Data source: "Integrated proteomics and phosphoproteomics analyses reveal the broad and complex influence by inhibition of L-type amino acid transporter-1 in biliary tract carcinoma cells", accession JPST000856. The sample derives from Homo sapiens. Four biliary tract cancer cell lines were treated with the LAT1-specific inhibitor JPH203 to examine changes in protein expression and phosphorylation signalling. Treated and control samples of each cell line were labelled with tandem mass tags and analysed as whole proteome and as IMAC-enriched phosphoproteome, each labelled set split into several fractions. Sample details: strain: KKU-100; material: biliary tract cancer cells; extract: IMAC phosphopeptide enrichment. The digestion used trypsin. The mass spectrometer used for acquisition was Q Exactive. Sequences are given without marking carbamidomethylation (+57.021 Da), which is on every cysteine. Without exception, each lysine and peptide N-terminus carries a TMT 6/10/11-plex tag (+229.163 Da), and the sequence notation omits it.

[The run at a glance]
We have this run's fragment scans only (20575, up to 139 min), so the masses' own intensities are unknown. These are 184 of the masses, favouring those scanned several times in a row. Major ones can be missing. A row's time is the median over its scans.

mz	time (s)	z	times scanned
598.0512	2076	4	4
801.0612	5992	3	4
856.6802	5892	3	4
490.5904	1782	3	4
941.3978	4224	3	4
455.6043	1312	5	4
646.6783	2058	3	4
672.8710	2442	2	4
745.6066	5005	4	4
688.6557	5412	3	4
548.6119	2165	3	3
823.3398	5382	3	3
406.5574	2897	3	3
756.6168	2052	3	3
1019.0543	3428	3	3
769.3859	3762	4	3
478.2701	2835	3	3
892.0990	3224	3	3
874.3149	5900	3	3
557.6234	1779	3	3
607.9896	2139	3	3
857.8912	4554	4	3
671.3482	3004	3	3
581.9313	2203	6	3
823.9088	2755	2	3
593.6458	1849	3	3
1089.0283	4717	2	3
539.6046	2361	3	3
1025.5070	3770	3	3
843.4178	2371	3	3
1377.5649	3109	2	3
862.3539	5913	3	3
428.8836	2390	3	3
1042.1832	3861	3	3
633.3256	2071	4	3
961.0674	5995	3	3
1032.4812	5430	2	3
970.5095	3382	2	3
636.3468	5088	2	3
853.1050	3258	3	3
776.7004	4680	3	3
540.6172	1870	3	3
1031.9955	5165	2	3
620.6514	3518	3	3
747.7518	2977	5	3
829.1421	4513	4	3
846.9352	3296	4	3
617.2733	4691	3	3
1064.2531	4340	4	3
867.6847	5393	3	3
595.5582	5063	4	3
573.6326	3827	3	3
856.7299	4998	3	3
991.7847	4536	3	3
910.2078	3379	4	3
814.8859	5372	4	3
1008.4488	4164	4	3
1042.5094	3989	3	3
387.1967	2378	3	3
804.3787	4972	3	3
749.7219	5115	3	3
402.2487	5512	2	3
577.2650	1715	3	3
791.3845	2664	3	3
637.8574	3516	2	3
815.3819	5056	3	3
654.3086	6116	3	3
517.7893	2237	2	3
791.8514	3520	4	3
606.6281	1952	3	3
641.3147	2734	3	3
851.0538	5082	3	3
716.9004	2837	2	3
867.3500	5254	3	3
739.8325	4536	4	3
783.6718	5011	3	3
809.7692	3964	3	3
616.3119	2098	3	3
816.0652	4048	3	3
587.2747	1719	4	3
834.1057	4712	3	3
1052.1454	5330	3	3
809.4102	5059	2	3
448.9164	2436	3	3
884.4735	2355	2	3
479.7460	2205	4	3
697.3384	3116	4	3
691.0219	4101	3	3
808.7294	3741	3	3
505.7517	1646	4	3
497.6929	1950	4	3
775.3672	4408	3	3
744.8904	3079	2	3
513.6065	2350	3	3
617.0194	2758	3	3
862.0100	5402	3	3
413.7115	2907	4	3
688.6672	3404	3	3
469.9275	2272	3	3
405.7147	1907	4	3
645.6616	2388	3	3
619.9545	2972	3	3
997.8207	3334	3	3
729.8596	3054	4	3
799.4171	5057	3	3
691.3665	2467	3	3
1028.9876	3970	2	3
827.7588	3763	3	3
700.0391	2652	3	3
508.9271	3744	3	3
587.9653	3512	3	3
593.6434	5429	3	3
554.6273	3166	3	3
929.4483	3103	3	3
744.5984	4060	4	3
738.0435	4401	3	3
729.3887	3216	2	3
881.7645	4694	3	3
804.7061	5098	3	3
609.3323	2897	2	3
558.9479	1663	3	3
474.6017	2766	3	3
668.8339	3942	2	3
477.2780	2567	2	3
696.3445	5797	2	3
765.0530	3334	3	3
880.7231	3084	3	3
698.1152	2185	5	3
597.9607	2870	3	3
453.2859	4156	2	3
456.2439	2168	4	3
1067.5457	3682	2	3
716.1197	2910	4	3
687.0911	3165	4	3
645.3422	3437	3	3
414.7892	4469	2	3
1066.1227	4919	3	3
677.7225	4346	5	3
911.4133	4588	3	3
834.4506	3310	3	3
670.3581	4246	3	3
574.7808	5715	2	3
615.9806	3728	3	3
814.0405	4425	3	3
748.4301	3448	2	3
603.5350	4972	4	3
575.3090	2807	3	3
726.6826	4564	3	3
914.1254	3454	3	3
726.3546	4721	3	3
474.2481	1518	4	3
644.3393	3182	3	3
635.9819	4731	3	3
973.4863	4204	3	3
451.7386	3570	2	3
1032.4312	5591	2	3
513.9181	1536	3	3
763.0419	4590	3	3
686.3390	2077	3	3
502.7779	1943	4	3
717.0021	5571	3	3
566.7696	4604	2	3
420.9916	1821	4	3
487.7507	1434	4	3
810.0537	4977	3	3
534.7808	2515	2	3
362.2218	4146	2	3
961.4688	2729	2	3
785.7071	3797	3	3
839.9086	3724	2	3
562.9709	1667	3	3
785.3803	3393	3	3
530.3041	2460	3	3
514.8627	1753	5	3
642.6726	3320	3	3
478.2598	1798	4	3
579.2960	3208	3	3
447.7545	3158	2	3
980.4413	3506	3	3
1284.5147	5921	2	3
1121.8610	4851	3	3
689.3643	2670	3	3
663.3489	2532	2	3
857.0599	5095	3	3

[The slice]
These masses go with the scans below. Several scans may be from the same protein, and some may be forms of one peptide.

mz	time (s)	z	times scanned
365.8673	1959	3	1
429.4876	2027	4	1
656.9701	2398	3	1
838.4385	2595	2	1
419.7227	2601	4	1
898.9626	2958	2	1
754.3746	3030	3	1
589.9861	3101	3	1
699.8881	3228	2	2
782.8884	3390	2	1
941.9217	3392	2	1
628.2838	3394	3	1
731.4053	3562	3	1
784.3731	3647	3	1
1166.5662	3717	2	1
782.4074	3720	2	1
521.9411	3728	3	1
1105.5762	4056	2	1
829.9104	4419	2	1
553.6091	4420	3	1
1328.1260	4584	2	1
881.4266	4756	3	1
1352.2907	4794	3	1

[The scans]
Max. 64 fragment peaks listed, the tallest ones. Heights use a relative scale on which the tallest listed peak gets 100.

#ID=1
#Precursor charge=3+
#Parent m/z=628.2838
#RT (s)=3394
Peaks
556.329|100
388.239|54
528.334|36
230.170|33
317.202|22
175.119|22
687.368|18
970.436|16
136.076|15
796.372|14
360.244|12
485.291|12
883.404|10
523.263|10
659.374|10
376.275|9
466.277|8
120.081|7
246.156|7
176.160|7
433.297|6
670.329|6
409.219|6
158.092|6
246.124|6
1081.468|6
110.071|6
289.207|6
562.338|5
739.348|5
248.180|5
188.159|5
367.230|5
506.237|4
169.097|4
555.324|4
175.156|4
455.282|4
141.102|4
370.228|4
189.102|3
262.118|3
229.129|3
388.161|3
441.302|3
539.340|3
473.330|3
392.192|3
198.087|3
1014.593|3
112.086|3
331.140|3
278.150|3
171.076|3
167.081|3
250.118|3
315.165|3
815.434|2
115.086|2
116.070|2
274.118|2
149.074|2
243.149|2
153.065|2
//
Likeliest peptide: SAPAMQSSGS(+79.97)FNYAR [0.95]
Protein: Palladin (PALLD, Q8WX93)
Annotated peaks: 556.329 b4; 388.239 b2; 528.334 a4; 230.170 cleaved tag; 317.202 b1; 175.119 y1; 687.368 b5; 970.436 y9-98; 136.076 Y immonium; 796.372 y7-98; 360.244 a2; 485.291 b3; 883.404 y8-98; 523.263 y4; 659.374 a5; 120.081 F immonium; 246.156 y2; 670.329 y5; 409.219 y3; 158.092 y1-17; 289.207 a1; 739.348 y6-98; 506.237 y4-17; 169.097 int(AP); 141.102 int(AP-28); 370.228 b2-18; 262.118 int(FN); 229.129 y2-17; 392.192 y3-17; 112.086 R-17 immonium; 815.434 b6

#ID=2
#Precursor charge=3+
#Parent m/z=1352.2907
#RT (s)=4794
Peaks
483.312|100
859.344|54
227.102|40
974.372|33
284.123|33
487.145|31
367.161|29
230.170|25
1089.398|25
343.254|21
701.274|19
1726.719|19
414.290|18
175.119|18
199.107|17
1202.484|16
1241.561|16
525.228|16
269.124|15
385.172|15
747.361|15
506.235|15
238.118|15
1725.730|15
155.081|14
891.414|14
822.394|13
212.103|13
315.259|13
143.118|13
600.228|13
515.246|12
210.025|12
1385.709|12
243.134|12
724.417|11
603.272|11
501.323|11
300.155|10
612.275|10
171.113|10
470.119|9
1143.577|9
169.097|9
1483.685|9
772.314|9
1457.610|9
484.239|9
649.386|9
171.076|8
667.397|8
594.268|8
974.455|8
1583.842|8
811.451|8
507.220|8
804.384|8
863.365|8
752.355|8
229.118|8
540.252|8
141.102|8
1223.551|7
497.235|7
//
Likeliest peptide: none found

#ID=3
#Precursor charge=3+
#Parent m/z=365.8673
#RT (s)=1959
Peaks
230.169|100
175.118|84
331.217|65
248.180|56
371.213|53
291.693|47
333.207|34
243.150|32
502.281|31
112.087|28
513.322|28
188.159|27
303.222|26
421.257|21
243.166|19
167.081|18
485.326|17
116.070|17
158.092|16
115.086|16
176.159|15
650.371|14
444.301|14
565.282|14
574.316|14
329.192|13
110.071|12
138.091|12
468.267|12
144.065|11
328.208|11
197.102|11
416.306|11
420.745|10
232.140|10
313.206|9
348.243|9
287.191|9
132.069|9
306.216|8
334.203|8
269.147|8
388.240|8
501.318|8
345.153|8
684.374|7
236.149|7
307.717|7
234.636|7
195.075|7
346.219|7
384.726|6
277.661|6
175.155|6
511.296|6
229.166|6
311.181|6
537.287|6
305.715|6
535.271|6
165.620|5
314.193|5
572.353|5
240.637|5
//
Likeliest peptide: TLS(+79.97)PGRR [0.95]
Protein: Serine/threonine-protein kinase PRP4 homolog (PRP4K, Q13523)
Annotated peaks: 230.169 cleaved tag; 175.118 y1; 331.217 b1; 371.213 y3-17; 333.207 p-98^3; 243.150 y4^2; 112.087 R-17 immonium; 513.322 b3-98; 303.222 a1; 158.092 y1-17; 444.301 b2; 468.267 y4-17; 416.306 a2; 313.206 y2-18; 334.203 y6-98^2; 388.240 y3; 234.636 y4-17^2; 277.661 y5-98^2; 311.181 int(PGR); 314.193 y2-17

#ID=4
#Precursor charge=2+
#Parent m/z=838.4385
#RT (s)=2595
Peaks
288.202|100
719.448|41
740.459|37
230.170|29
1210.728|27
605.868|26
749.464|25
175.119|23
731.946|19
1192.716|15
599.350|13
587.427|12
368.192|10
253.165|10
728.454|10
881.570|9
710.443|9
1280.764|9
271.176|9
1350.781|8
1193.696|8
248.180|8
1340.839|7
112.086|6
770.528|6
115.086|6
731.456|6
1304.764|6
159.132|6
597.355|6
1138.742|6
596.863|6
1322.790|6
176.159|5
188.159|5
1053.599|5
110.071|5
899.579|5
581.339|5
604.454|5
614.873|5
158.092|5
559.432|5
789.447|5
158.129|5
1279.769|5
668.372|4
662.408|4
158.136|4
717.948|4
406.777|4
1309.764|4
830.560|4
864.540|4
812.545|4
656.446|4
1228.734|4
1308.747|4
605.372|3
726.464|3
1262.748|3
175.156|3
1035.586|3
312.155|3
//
Likeliest peptide: KS(+79.97)RS(+79.97)PVDLR [0.99]
Protein: Serine/threonine-protein kinase PRP4 homolog (PRP4K, Q13523)
Annotated peaks: 288.202 y2; 230.170 cleaved tag; 175.119 y1; 599.350 y5; 587.427 b1; 271.176 y2-17; 112.086 R-17 immonium; 581.339 y5-18; 158.092 y1-17; 559.432 a1; 789.447 p-98^2; 668.372 y6-98; 812.545 b3-98; 656.446 b2-98; 312.155 int(PVD)

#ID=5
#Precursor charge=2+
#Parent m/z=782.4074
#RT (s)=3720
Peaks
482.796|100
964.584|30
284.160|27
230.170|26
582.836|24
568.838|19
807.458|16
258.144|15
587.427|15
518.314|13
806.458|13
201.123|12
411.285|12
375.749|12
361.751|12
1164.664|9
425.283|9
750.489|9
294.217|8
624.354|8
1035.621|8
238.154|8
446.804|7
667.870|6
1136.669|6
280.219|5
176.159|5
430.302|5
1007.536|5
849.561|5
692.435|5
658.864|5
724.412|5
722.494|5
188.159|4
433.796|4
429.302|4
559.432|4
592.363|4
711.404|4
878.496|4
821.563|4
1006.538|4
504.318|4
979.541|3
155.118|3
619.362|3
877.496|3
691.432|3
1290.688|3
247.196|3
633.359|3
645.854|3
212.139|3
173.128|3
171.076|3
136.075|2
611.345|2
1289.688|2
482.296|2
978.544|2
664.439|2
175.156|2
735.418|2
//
Likeliest peptide: KYVDAETS(+79.97)L [0.60]; KYVDAET(+79.97)SL [0.35]
Too few site-determining ions to place the modification firmly.
Protein: Sodium bicarbonate cotransporter 3 (SLC4A7, Q9Y6M7)
Annotated peaks (top candidate): 482.796 b4^2; 964.584 b4; 230.170 cleaved tag; 582.836 b6^2; 587.427 b1; 518.314 b5^2; 201.123 y2-98; 1164.664 b6; 750.489 b2; 624.354 b7-18^2; 1035.621 b5; 667.870 b8-98^2; 1136.669 a6; 849.561 b3; 722.494 a2; 559.432 a1; 821.563 a3; 633.359 b7^2; 136.075 Y immonium

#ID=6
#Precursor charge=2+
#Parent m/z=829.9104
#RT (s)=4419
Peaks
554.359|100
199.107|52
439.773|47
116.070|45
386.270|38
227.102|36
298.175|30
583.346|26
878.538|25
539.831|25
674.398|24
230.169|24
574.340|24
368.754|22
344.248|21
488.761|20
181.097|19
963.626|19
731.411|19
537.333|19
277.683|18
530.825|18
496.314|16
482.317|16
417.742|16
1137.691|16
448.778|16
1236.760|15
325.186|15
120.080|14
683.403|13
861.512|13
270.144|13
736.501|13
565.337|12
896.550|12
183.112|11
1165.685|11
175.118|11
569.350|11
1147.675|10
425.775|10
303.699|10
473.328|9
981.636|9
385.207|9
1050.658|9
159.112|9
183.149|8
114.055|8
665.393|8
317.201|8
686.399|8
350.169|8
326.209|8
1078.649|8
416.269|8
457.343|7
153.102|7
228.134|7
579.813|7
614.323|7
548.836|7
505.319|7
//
Likeliest peptide: RVS(+79.97)PLNLSSVT(+79.97)P [0.99]
Protein: Cell division cycle protein 23 homolog (CDC23, Q9UJX2)
Annotated peaks: 554.359 b3-98; 199.107 y2-98; 439.773 b6-98^2; 116.070 y1; 386.270 b1; 298.175 y3-98; 583.346 b9-98^2; 878.538 b6-98; 539.831 b8-98^2; 230.169 cleaved tag; 488.761 b6^2; 496.314 b7-98^2; 325.186 int(PLN); 1165.685 b9-98; 385.207 y4-98; 1078.649 b8-98; 457.343 a2; 228.134 int(LN); 579.813 b8-18^2

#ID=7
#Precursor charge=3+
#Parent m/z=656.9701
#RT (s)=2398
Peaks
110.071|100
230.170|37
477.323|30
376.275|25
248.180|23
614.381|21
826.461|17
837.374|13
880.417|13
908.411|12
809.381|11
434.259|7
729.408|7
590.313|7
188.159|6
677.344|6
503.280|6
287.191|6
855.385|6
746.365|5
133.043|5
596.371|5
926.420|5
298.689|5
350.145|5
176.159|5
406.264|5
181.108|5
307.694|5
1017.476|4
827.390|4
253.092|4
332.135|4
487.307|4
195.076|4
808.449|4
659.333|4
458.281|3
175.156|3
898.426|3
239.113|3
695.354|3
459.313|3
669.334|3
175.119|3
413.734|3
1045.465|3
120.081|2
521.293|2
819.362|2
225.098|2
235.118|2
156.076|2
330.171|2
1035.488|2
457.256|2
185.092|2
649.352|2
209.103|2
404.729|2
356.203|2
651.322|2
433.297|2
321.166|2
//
Likeliest peptide: GFSS(+79.97)SCAHPDHTK [0.60]; GFSSS(+79.97)CAHPDHTK [0.25]; GFS(+79.97)SSCAHPDHTK [0.10]
Too few site-determining ions to place the modification firmly.
Protein: Isoform 2 of ATP-dependent RNA helicase DHX30 (DHX30, Q7L2E3-2)
Annotated peaks (top candidate): 110.071 H immonium; 230.170 cleaved tag; 477.323 y2; 376.275 y1; 614.381 y3; 826.461 y5; 837.374 b6-98; 908.411 b7-98; 434.259 b2; 729.408 y4; 590.313 b4-98; 677.344 b5-98; 503.280 b3-18; 287.191 b1; 133.043 C(cam) immonium; 596.371 y3-18; 298.689 y3-18^2; 350.145 int(HPD); 406.264 a2; 181.108 int(AH-28); 307.694 y3^2; 253.092 int(DH); 808.449 y5-18; 239.113 int(HT); 459.313 y2-18; 413.734 y5^2; 1045.465 b8-98; 120.081 F immonium; 521.293 b3; 225.098 int(DH-28); 235.118 int(HP); 209.103 int(AH); 404.729 y5-18^2; 356.203 y4-18^2

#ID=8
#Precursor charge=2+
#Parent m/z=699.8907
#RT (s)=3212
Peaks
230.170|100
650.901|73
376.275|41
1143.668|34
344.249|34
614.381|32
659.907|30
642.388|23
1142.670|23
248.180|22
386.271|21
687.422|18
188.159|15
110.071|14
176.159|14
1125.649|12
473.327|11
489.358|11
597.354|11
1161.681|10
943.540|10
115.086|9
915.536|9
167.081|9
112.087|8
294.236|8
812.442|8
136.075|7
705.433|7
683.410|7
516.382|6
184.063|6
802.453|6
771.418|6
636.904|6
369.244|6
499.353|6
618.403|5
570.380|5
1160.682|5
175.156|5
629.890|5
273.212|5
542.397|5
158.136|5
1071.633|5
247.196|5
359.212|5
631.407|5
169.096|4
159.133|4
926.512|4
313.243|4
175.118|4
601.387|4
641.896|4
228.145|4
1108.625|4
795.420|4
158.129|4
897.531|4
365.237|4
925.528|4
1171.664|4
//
Likeliest peptide: RLDS(+79.97)ELK [0.99]
Protein: Golgin subfamily A member 3 (GOLGA3, Q08378) (or a close relative)
Annotated peaks: 230.170 cleaved tag; 650.901 p-98^2; 376.275 y1; 614.381 b3; 386.271 b1; 687.422 y4-98; 489.358 y2; 597.354 b3-17; 915.536 y6-98; 112.087 R-17 immonium; 812.442 b5-98; 802.453 y5-98; 499.353 b2; 618.403 y3; 925.528 b6-98

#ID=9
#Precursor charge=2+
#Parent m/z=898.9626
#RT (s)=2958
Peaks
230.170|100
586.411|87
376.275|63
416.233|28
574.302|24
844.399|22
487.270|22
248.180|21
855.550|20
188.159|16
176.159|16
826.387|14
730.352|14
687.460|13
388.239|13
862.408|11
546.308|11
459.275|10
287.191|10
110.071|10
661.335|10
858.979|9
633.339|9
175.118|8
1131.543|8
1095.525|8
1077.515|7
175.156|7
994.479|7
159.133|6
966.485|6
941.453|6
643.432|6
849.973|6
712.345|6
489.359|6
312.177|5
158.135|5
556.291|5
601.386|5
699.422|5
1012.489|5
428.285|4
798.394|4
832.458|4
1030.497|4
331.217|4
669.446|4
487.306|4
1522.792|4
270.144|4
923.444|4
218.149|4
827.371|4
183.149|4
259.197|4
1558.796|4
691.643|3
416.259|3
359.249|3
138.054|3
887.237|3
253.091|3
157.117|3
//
Likeliest peptide: GEASSS(+79.97)NPATPIK [0.95]
Protein: Golgin subfamily A member 3 (GOLGA3, Q08378)
Annotated peaks: 230.170 cleaved tag; 586.411 y3; 376.275 y1; 416.233 b2; 574.302 b4; 844.399 b7-98; 487.270 b3; 855.550 y6; 730.352 b6-98; 687.460 y4; 388.239 a2; 546.308 a4; 459.275 a3; 287.191 b1; 661.335 b5; 633.339 a5; 941.453 b8-98; 849.973 p-98^2; 489.359 y2; 556.291 b4-18; 1012.489 b9-98; 669.446 y4-18; 270.144 int(PAT); 259.197 a1; 359.249 y1-17

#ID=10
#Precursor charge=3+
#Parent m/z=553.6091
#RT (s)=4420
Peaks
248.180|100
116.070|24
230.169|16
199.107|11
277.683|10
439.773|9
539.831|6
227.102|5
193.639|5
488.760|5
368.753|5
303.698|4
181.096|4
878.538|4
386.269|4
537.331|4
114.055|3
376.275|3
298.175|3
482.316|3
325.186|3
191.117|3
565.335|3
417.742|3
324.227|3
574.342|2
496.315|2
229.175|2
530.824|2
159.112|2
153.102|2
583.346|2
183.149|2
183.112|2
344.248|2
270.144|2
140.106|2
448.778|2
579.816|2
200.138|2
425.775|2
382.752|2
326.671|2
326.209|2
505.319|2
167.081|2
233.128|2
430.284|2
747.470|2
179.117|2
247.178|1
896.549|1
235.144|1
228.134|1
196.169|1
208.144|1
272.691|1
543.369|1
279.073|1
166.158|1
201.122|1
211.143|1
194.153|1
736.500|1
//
Same neutral mass as scan 6, in a different charge state and at about the same time. Recurring here: scan 6's b1, b6^2 and y1.
Likeliest peptide: RVS(+79.97)PLNLSSVT(+79.97)P [0.98]
Protein: Cell division cycle protein 23 homolog (CDC23, Q9UJX2)
Annotated peaks: 116.070 y1; 230.169 cleaved tag; 199.107 y2-98; 277.683 b3-98^2; 439.773 b6-98^2; 539.831 b8-98^2; 193.639 b1^2; 488.760 b6^2; 878.538 b6-98; 386.269 b1; 298.175 y3-98; 325.186 int(PLN); 496.315 b7-98^2; 583.346 b9-98^2; 579.816 b8-18^2; 382.752 b5-98^2; 326.671 b3^2; 326.209 b4-98^2; 279.073 y2-18

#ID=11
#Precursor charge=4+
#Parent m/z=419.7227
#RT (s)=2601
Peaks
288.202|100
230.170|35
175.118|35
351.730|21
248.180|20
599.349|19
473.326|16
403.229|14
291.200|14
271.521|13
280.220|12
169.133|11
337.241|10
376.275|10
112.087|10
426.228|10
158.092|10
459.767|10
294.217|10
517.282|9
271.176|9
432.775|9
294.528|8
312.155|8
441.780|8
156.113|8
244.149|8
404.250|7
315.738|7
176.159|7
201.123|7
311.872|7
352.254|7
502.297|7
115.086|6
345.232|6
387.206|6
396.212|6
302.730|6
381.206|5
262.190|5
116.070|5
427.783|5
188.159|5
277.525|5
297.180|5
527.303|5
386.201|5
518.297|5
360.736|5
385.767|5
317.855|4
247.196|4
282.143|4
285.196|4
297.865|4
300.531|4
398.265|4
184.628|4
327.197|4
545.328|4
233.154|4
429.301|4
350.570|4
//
Same neutral mass as scan 4, at another charge and at about the same time. The peaks in common include that scan's y1, y2 and y5.
Likeliest peptide: KS(+79.97)RS(+79.97)PVDLR [0.99]
Protein: Serine/threonine-protein kinase PRP4 homolog (PRP4K, Q13523)
Annotated peaks: 288.202 y2; 230.170 cleaved tag; 175.118 y1; 599.349 y5; 403.229 y3; 112.087 R-17 immonium; 158.092 y1-17; 294.217 b1^2; 271.176 y2-17; 312.155 int(PVD); 502.297 y4; 386.201 y3-17

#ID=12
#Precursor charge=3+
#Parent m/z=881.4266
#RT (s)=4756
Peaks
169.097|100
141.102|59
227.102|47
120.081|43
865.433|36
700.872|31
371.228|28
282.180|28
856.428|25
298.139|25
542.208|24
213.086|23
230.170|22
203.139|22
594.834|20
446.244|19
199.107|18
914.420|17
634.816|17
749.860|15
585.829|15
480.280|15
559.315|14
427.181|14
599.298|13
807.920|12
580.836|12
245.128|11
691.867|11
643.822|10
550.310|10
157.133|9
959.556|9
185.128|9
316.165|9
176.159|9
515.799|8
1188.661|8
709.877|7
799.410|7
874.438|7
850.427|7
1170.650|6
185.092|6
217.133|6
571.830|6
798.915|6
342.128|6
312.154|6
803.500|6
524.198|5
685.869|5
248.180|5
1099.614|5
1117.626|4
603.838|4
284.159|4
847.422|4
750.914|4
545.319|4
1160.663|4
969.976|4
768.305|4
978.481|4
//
Likeliest peptide: TDKSS(+79.97)ASAPDVDDPEAFPALA [0.55]; TDKS(+79.97)SASAPDVDDPEAFPALA [0.40]
Too few site-determining ions to place the modification firmly.
Protein: SERPINE1 mRNA-binding protein 1 (SERBP1, Q8NC51)
Annotated peaks (top candidate): 120.081 F immonium; 865.433 b13-98^2; 700.872 b10-98^2; 371.228 y4; 282.180 int(PAL); 298.139 int(PEA); 542.208 int(PDVDD); 230.170 cleaved tag; 203.139 y2; 594.834 b8-98^2; 446.244 b2; 914.420 b13^2; 634.816 b8-18^2; 749.860 b10^2; 480.280 b5-98^2; 559.315 b7-98^2; 427.181 int(PDVD); 599.298 b7-18^2; 807.920 b12-98^2; 643.822 b8^2; 959.556 b5-98; 185.128 y2-18; 316.165 int(AFP); 515.799 b6-98^2; 1188.661 b8-98; 342.128 int(DPE); 312.154 int(PDV); 803.500 b3; 1117.626 b7-98; 978.481 b15-98^2

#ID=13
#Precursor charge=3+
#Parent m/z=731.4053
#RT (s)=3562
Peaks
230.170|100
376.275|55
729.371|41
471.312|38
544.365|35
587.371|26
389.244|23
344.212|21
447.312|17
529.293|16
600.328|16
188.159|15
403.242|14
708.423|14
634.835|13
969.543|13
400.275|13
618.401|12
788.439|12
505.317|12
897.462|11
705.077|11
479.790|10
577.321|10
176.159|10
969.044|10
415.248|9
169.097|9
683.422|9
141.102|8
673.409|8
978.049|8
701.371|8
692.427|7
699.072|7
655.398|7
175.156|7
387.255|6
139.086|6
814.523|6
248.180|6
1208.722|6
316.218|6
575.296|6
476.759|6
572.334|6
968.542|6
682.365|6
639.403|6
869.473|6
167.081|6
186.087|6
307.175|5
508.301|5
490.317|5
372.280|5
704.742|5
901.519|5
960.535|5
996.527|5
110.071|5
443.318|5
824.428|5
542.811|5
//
Likeliest peptide: NANAEPAVQRT(+79.97)LLEK [0.90]
Protein: CD99 antigen (CD99, P14209)
Annotated peaks: 230.170 cleaved tag; 376.275 y1; 729.371 b5; 344.212 b1; 529.293 b3; 600.328 b4; 618.401 y3; 505.317 y2; 897.462 b7; 415.248 b2; 683.422 y10-98^2; 701.371 a5; 387.255 a2; 814.523 y5-98; 316.218 a1; 572.334 a4; 682.365 b11-98^2; 996.527 b8

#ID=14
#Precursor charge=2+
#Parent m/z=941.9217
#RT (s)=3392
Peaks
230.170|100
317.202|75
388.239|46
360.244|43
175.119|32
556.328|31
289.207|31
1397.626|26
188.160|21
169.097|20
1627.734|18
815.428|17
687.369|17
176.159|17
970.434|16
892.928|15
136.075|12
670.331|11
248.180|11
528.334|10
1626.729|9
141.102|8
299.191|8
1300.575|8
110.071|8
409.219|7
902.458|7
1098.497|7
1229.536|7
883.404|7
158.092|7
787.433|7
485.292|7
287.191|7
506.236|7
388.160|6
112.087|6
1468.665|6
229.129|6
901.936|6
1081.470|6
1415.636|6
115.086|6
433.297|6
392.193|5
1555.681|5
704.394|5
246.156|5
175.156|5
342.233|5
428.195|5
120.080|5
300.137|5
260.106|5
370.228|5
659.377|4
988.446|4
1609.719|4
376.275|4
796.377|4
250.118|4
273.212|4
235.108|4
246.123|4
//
The same neutral mass as scan 1, at another charge and at about the same time. The peaks in common include that scan's b3, b4, b5, b6, y1, y2, y3 and y5.
Likeliest peptide: SAPAMQSSGS(+79.97)FNYAR [0.85]; SAPAMQSS(+79.97)GSFNYAR [0.15]
Too few site-determining ions to place the modification firmly.
Protein: Palladin (PALLD, Q8WX93)
Annotated peaks (top candidate): 230.170 cleaved tag; 317.202 b1; 388.239 b2; 360.244 a2; 175.119 y1; 556.328 b4; 289.207 a1; 1397.626 y13-98; 169.097 int(AP); 815.428 b6; 687.369 b5; 970.434 y9-98; 892.928 p-98^2; 136.075 Y immonium; 670.331 y5; 528.334 a4; 141.102 int(AP-28); 1300.575 y12-98; 409.219 y3; 902.458 b7; 1098.497 y10-98; 1229.536 y11-98; 883.404 y8-98; 158.092 y1-17; 787.433 a6; 485.292 b3; 506.236 y4-17; 112.087 R-17 immonium; 1468.665 y14-98; 229.129 y2-17; 392.193 y3-17; 246.156 y2; 428.195 int(PAMQ); 120.080 F immonium; 300.137 int(PAM); 260.106 int(MQ); 370.228 b2-18; 659.377 a5; 796.377 y7-98; 235.108 int(YA)

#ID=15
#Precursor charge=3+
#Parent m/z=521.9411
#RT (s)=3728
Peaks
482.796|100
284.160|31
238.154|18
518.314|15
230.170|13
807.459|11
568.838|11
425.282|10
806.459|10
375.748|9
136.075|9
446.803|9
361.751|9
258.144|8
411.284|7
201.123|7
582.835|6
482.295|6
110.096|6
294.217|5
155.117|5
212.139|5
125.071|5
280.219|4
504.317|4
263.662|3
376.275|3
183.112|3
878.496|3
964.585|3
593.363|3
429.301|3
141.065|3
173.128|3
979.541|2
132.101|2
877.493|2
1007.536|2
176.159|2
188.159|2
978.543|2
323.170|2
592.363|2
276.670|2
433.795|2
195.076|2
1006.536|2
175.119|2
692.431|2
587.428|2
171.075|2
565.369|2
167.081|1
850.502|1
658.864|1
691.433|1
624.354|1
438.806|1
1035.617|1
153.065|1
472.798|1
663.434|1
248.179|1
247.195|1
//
Likeliest peptide: KYVDAET(+79.97)SL [0.85]; KYVDAETS(+79.97)L [0.15]
Too few site-determining ions to place the modification firmly.
Protein: Sodium bicarbonate cotransporter 3 (SLC4A7, Q9Y6M7)
Annotated peaks (top candidate): 482.796 b4^2; 518.314 b5^2; 230.170 cleaved tag; 425.282 b3^2; 375.748 b2^2; 136.075 Y immonium; 201.123 y2-18; 582.835 b6^2; 294.217 b1^2; 964.585 b4; 132.101 y1; 587.428 b1; 624.354 b7-98^2; 1035.617 b5

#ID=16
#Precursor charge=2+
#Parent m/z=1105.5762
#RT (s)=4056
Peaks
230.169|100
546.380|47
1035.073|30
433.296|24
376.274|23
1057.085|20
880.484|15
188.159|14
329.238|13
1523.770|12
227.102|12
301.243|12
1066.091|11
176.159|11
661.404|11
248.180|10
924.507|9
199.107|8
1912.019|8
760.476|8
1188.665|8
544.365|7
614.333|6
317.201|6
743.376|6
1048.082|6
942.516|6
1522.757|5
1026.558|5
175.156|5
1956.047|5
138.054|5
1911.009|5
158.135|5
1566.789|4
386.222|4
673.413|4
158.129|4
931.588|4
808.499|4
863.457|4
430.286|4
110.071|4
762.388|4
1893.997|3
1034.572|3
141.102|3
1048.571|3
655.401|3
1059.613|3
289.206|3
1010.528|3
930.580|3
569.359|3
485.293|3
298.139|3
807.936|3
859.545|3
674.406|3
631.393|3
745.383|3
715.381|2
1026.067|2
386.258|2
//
Likeliest peptide: VTS(+79.97)RGPDEEAVVDLGK [0.95]
Protein: a variant or close relative of Sodium bicarbonate cotransporter 3 (SLC4A7, Q9Y6M7)
Annotated peaks: 230.169 cleaved tag; 546.380 y3; 433.296 y2; 376.274 y1; 329.238 b1; 301.243 a1; 661.404 y4; 924.507 b7-98; 760.476 y5; 1188.665 y9; 1566.789 b13-98; 430.286 b2; 655.401 b4-98; 1059.613 y8; 930.580 y7; 859.545 y6

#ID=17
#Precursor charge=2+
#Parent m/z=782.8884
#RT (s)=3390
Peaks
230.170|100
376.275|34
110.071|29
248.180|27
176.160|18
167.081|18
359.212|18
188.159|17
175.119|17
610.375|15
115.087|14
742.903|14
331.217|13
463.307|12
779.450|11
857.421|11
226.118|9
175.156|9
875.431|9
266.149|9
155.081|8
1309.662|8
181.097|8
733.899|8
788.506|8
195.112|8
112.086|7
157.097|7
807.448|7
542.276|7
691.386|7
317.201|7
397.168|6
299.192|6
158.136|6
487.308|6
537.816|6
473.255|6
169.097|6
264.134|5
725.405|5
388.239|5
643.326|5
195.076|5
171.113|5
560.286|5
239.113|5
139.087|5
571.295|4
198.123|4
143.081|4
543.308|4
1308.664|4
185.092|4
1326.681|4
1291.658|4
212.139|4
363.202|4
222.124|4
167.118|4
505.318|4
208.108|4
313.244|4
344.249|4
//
Likeliest peptide: ENST(+79.97)VDFSK [0.85]; ENS(+79.97)TVDFSK [0.10]
Too few site-determining ions to place the modification firmly.
Protein: Sodium bicarbonate cotransporter 3 (SLC4A7, Q9Y6M7) (or a close relative)
Annotated peaks (top candidate): 230.170 cleaved tag; 376.275 y1; 359.212 b1; 610.375 y3; 331.217 a1; 463.307 y2; 857.421 b6-98; 733.899 p-98^2; 807.448 y5-17; 542.276 b3-18; 473.255 b2; 725.405 y4; 643.326 b4-98; 560.286 b3; 363.202 y4^2

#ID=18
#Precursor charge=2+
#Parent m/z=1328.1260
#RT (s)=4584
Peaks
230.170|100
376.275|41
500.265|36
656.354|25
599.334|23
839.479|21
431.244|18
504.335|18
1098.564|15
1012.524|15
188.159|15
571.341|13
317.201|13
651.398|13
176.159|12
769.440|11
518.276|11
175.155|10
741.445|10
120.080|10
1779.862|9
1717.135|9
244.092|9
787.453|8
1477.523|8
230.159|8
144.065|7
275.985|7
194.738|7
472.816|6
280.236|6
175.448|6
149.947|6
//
Likeliest peptide: SNS(+79.97)VGIQDAFNDGSDSTFQK [0.99]
Protein: AT-rich interactive domain-containing protein 1A (ARID1A, O14497)
Annotated peaks: 230.170 cleaved tag; 376.275 y1; 500.265 b3-98; 656.354 b5-98; 599.334 b4-98; 839.479 y5; 431.244 b2; 504.335 y2; 1098.564 y8; 1012.524 b8-98; 317.201 b1; 651.398 y3; 769.440 b6-98; 120.080 F immonium; 244.092 int(QD)

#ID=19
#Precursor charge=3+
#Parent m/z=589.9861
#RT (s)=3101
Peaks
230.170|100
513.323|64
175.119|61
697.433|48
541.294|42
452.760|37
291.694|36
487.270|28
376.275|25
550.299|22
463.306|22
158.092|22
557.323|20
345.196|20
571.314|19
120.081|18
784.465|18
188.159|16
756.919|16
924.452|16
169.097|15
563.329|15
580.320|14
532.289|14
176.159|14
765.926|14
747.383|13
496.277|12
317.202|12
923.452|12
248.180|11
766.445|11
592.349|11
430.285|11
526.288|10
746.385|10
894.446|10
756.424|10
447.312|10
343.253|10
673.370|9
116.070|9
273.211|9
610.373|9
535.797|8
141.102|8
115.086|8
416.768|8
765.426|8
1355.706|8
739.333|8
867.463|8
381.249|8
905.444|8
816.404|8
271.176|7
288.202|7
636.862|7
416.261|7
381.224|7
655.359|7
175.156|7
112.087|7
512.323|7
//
Likeliest peptide: DKSDS(+79.97)PAIQLR [0.90]; DKS(+79.97)DSPAIQLR [0.05]
Too few site-determining ions to place the modification firmly.
Protein: Paired amphipathic helix protein Sin3a (SIN3A, Q96ST3)
Annotated peaks (top candidate): 230.170 cleaved tag; 175.119 y1; 697.433 y6; 452.760 b4^2; 487.270 b5-98^2; 158.092 y1-17; 557.323 p-98^3; 345.196 b1; 571.314 b7-98^2; 317.202 a1; 535.797 b6-98^2; 271.176 y2-17; 288.202 y2; 416.261 y3; 112.087 R-17 immonium; 512.323 y4-17

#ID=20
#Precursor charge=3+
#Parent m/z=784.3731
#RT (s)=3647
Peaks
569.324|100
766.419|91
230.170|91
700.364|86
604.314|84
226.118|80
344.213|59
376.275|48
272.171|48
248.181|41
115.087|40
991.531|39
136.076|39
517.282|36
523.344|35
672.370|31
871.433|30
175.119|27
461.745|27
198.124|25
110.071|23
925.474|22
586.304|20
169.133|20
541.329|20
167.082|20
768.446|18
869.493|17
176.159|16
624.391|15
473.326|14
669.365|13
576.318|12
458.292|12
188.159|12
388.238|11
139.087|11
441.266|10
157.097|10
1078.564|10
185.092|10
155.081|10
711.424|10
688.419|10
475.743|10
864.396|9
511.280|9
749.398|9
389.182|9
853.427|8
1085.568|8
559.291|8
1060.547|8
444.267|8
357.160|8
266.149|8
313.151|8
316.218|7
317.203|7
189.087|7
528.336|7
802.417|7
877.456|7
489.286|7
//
Likeliest peptide: NPQMPQYSSPQPGSALS(+79.97)PR [0.95]
Protein: AT-rich interactive domain-containing protein 1A (ARID1A, O14497)
Annotated peaks: 569.324 b3; 766.419 y8-98; 230.170 cleaved tag; 700.364 b4; 344.213 b1; 272.171 y2; 991.531 y10-98; 136.076 Y immonium; 672.370 a4; 175.119 y1; 925.474 b6; 541.329 a3; 669.365 y7-98; 441.266 b2; 1078.564 y11-98; 864.396 y8; 389.182 int(PQY); 357.160 int(PQM); 313.151 int(SPQ); 316.218 a1

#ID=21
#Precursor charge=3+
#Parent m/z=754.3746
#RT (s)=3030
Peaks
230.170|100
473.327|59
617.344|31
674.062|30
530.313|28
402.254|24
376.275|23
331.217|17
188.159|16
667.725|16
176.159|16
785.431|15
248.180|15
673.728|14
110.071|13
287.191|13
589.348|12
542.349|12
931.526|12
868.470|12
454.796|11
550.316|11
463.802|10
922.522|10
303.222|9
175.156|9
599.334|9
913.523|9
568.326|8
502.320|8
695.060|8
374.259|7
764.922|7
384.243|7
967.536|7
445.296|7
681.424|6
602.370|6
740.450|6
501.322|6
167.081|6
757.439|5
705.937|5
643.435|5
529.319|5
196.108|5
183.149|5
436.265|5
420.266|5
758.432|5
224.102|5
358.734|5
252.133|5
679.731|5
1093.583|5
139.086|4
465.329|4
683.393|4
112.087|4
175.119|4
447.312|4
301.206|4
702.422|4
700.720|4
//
Likeliest peptide: TAQSPAM(+15.99)VGS(+79.97)PIRS(+79.97)PK [0.99]
Protein: Transcription initiation factor TFIID subunit 3 (TAF3, Q5VWG9)
Annotated peaks: 230.170 cleaved tag; 473.327 y2; 617.344 b4; 530.313 b3; 402.254 b2; 376.275 y1; 331.217 b1; 785.431 b6; 589.348 a4; 542.349 y3-98; 868.470 b7-64; 454.796 y6-98^2; 303.222 a1; 599.334 b4-18; 502.320 a3; 374.259 a2; 384.243 b2-18; 967.536 b8-64; 757.439 a6; 112.087 R-17 immonium

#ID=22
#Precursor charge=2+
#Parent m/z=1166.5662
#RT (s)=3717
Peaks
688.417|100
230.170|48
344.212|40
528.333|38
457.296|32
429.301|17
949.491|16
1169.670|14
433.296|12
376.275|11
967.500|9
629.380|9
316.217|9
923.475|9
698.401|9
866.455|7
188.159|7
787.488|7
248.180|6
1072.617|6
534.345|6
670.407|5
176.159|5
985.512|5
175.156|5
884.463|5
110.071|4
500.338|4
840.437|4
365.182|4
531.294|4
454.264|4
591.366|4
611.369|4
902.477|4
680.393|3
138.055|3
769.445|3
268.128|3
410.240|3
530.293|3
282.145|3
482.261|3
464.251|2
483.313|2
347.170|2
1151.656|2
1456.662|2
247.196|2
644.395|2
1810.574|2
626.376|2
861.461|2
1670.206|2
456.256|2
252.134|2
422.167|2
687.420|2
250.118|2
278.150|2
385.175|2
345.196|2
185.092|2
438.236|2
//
Likeliest peptide: NLATS(+79.97)ADT(+79.97)PPSTVPGTGK [0.95]
Protein: Serine/threonine-protein kinase SMG1 (SMG1, Q96Q15)
Annotated peaks: 688.417 y5; 230.170 cleaved tag; 344.212 b1; 528.333 b3; 457.296 b2; 429.301 a2; 1169.670 y10; 433.296 y2; 376.275 y1; 629.380 b4; 316.217 a1; 698.401 b5-98; 787.488 y6; 1072.617 y9; 534.345 y3; 670.407 y5-18; 884.463 b7-98; 500.338 a3; 591.366 y4; 611.369 b4-18; 769.445 b6-98; 282.145 int(PPS); 482.261 int(PPSTV); 1151.656 y10-18; 185.092 int(PS)

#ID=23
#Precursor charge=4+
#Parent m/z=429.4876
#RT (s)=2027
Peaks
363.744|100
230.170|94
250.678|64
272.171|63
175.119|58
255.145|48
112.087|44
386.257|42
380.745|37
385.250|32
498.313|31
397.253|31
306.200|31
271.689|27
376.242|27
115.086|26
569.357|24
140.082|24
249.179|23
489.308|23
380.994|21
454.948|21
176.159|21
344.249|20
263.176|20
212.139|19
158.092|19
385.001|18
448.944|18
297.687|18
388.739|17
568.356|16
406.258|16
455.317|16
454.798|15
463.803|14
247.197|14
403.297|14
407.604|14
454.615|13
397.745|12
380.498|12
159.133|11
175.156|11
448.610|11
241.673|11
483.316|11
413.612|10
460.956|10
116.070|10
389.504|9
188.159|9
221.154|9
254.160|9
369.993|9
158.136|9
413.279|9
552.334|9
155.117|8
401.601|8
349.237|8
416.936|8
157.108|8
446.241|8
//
Likeliest peptide: RRS(+79.97)LS(+79.97)PKPR [0.99]
Protein: Serine/threonine-protein kinase PRP4 homolog (PRP4K, Q13523)
Annotated peaks: 363.744 y4^2; 230.170 cleaved tag; 272.171 y2; 175.119 y1; 255.145 y2-17; 112.087 R-17 immonium; 306.200 b3-98^2; 271.689 b2^2; 263.176 b2-17^2; 158.092 y1-17; 454.798 y6-98^2; 254.160 y2-18; 157.108 y1-18; 446.241 b5-98^2

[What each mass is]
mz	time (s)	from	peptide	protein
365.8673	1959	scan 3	TLS(+79.97)PGRR	PRP4K
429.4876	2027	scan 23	RRS(+79.97)LS(+79.97)PKPR	PRP4K
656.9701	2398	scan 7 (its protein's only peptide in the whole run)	GFSS(+79.97)SCAHPDHTK (site uncertain)	DHX30 (rests on one peptide)
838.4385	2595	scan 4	KS(+79.97)RS(+79.97)PVDLR	PRP4K
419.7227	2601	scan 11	KS(+79.97)RS(+79.97)PVDLR	PRP4K
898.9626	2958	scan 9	GEASSS(+79.97)NPATPIK	GOLGA3
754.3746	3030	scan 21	TAQSPAM(+15.99)VGS(+79.97)PIRS(+79.97)PK	TAF3
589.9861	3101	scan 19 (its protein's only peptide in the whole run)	DKSDS(+79.97)PAIQLR (site uncertain)	SIN3A (rests on one peptide)
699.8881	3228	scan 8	RLDS(+79.97)ELK	GOLGA3 (or a close relative)
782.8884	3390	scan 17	ENST(+79.97)VDFSK (site uncertain)	SLC4A7 (or a close relative)
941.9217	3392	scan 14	SAPAMQSSGS(+79.97)FNYAR (site uncertain)	PALLD
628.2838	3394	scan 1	SAPAMQSSGS(+79.97)FNYAR	PALLD
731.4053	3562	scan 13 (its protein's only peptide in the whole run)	NANAEPAVQRT(+79.97)LLEK	CD99 (rests on one peptide)
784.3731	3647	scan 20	NPQMPQYSSPQPGSALS(+79.97)PR	ARID1A
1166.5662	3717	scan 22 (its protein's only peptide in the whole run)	NLATS(+79.97)ADT(+79.97)PPSTVPGTGK	SMG1 (rests on one peptide)
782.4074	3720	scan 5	KYVDAETS(+79.97)L (site uncertain)	SLC4A7
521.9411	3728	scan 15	KYVDAET(+79.97)SL (site uncertain)	SLC4A7
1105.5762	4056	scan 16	VTS(+79.97)RGPDEEAVVDLGK	a variant or close relative of SLC4A7
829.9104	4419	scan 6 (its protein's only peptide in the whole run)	RVS(+79.97)PLNLSSVT(+79.97)P	CDC23 (rests on one peptide)
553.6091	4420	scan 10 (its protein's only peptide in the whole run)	RVS(+79.97)PLNLSSVT(+79.97)P	CDC23 (rests on one peptide)
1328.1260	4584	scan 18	SNS(+79.97)VGIQDAFNDGSDSTFQK	ARID1A
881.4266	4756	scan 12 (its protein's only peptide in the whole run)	TDKSS(+79.97)ASAPDVDDPEAFPALA (site uncertain)	SERBP1 (rests on one peptide)
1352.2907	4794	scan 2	no label	-

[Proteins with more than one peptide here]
- Scans 3, 4, 11 and 23: 3 peptides of Serine/threonine-protein kinase PRP4 homolog (PRP4K, Q13523). These scans cover residues 291-299, 352-360 and 385-391 of its 1007 residues.
- Scans 5, 15, 16 and 17: 3 peptides of Sodium bicarbonate cotransporter 3 (SLC4A7, Q9Y6M7) or of its close relatives.
- Scans 8 and 9: 2 peptides of Golgin subfamily A member 3 (GOLGA3, Q08378). These scans cover residues 875-881 and 1387-1399 of its 1498 residues. 1 of the peptides could also come from a close relative.
- Scans 18 and 20: 2 peptides of AT-rich interactive domain-containing protein 1A (ARID1A, O14497). These scans cover residues 756-774 and 1182-1201 of its 2285 residues.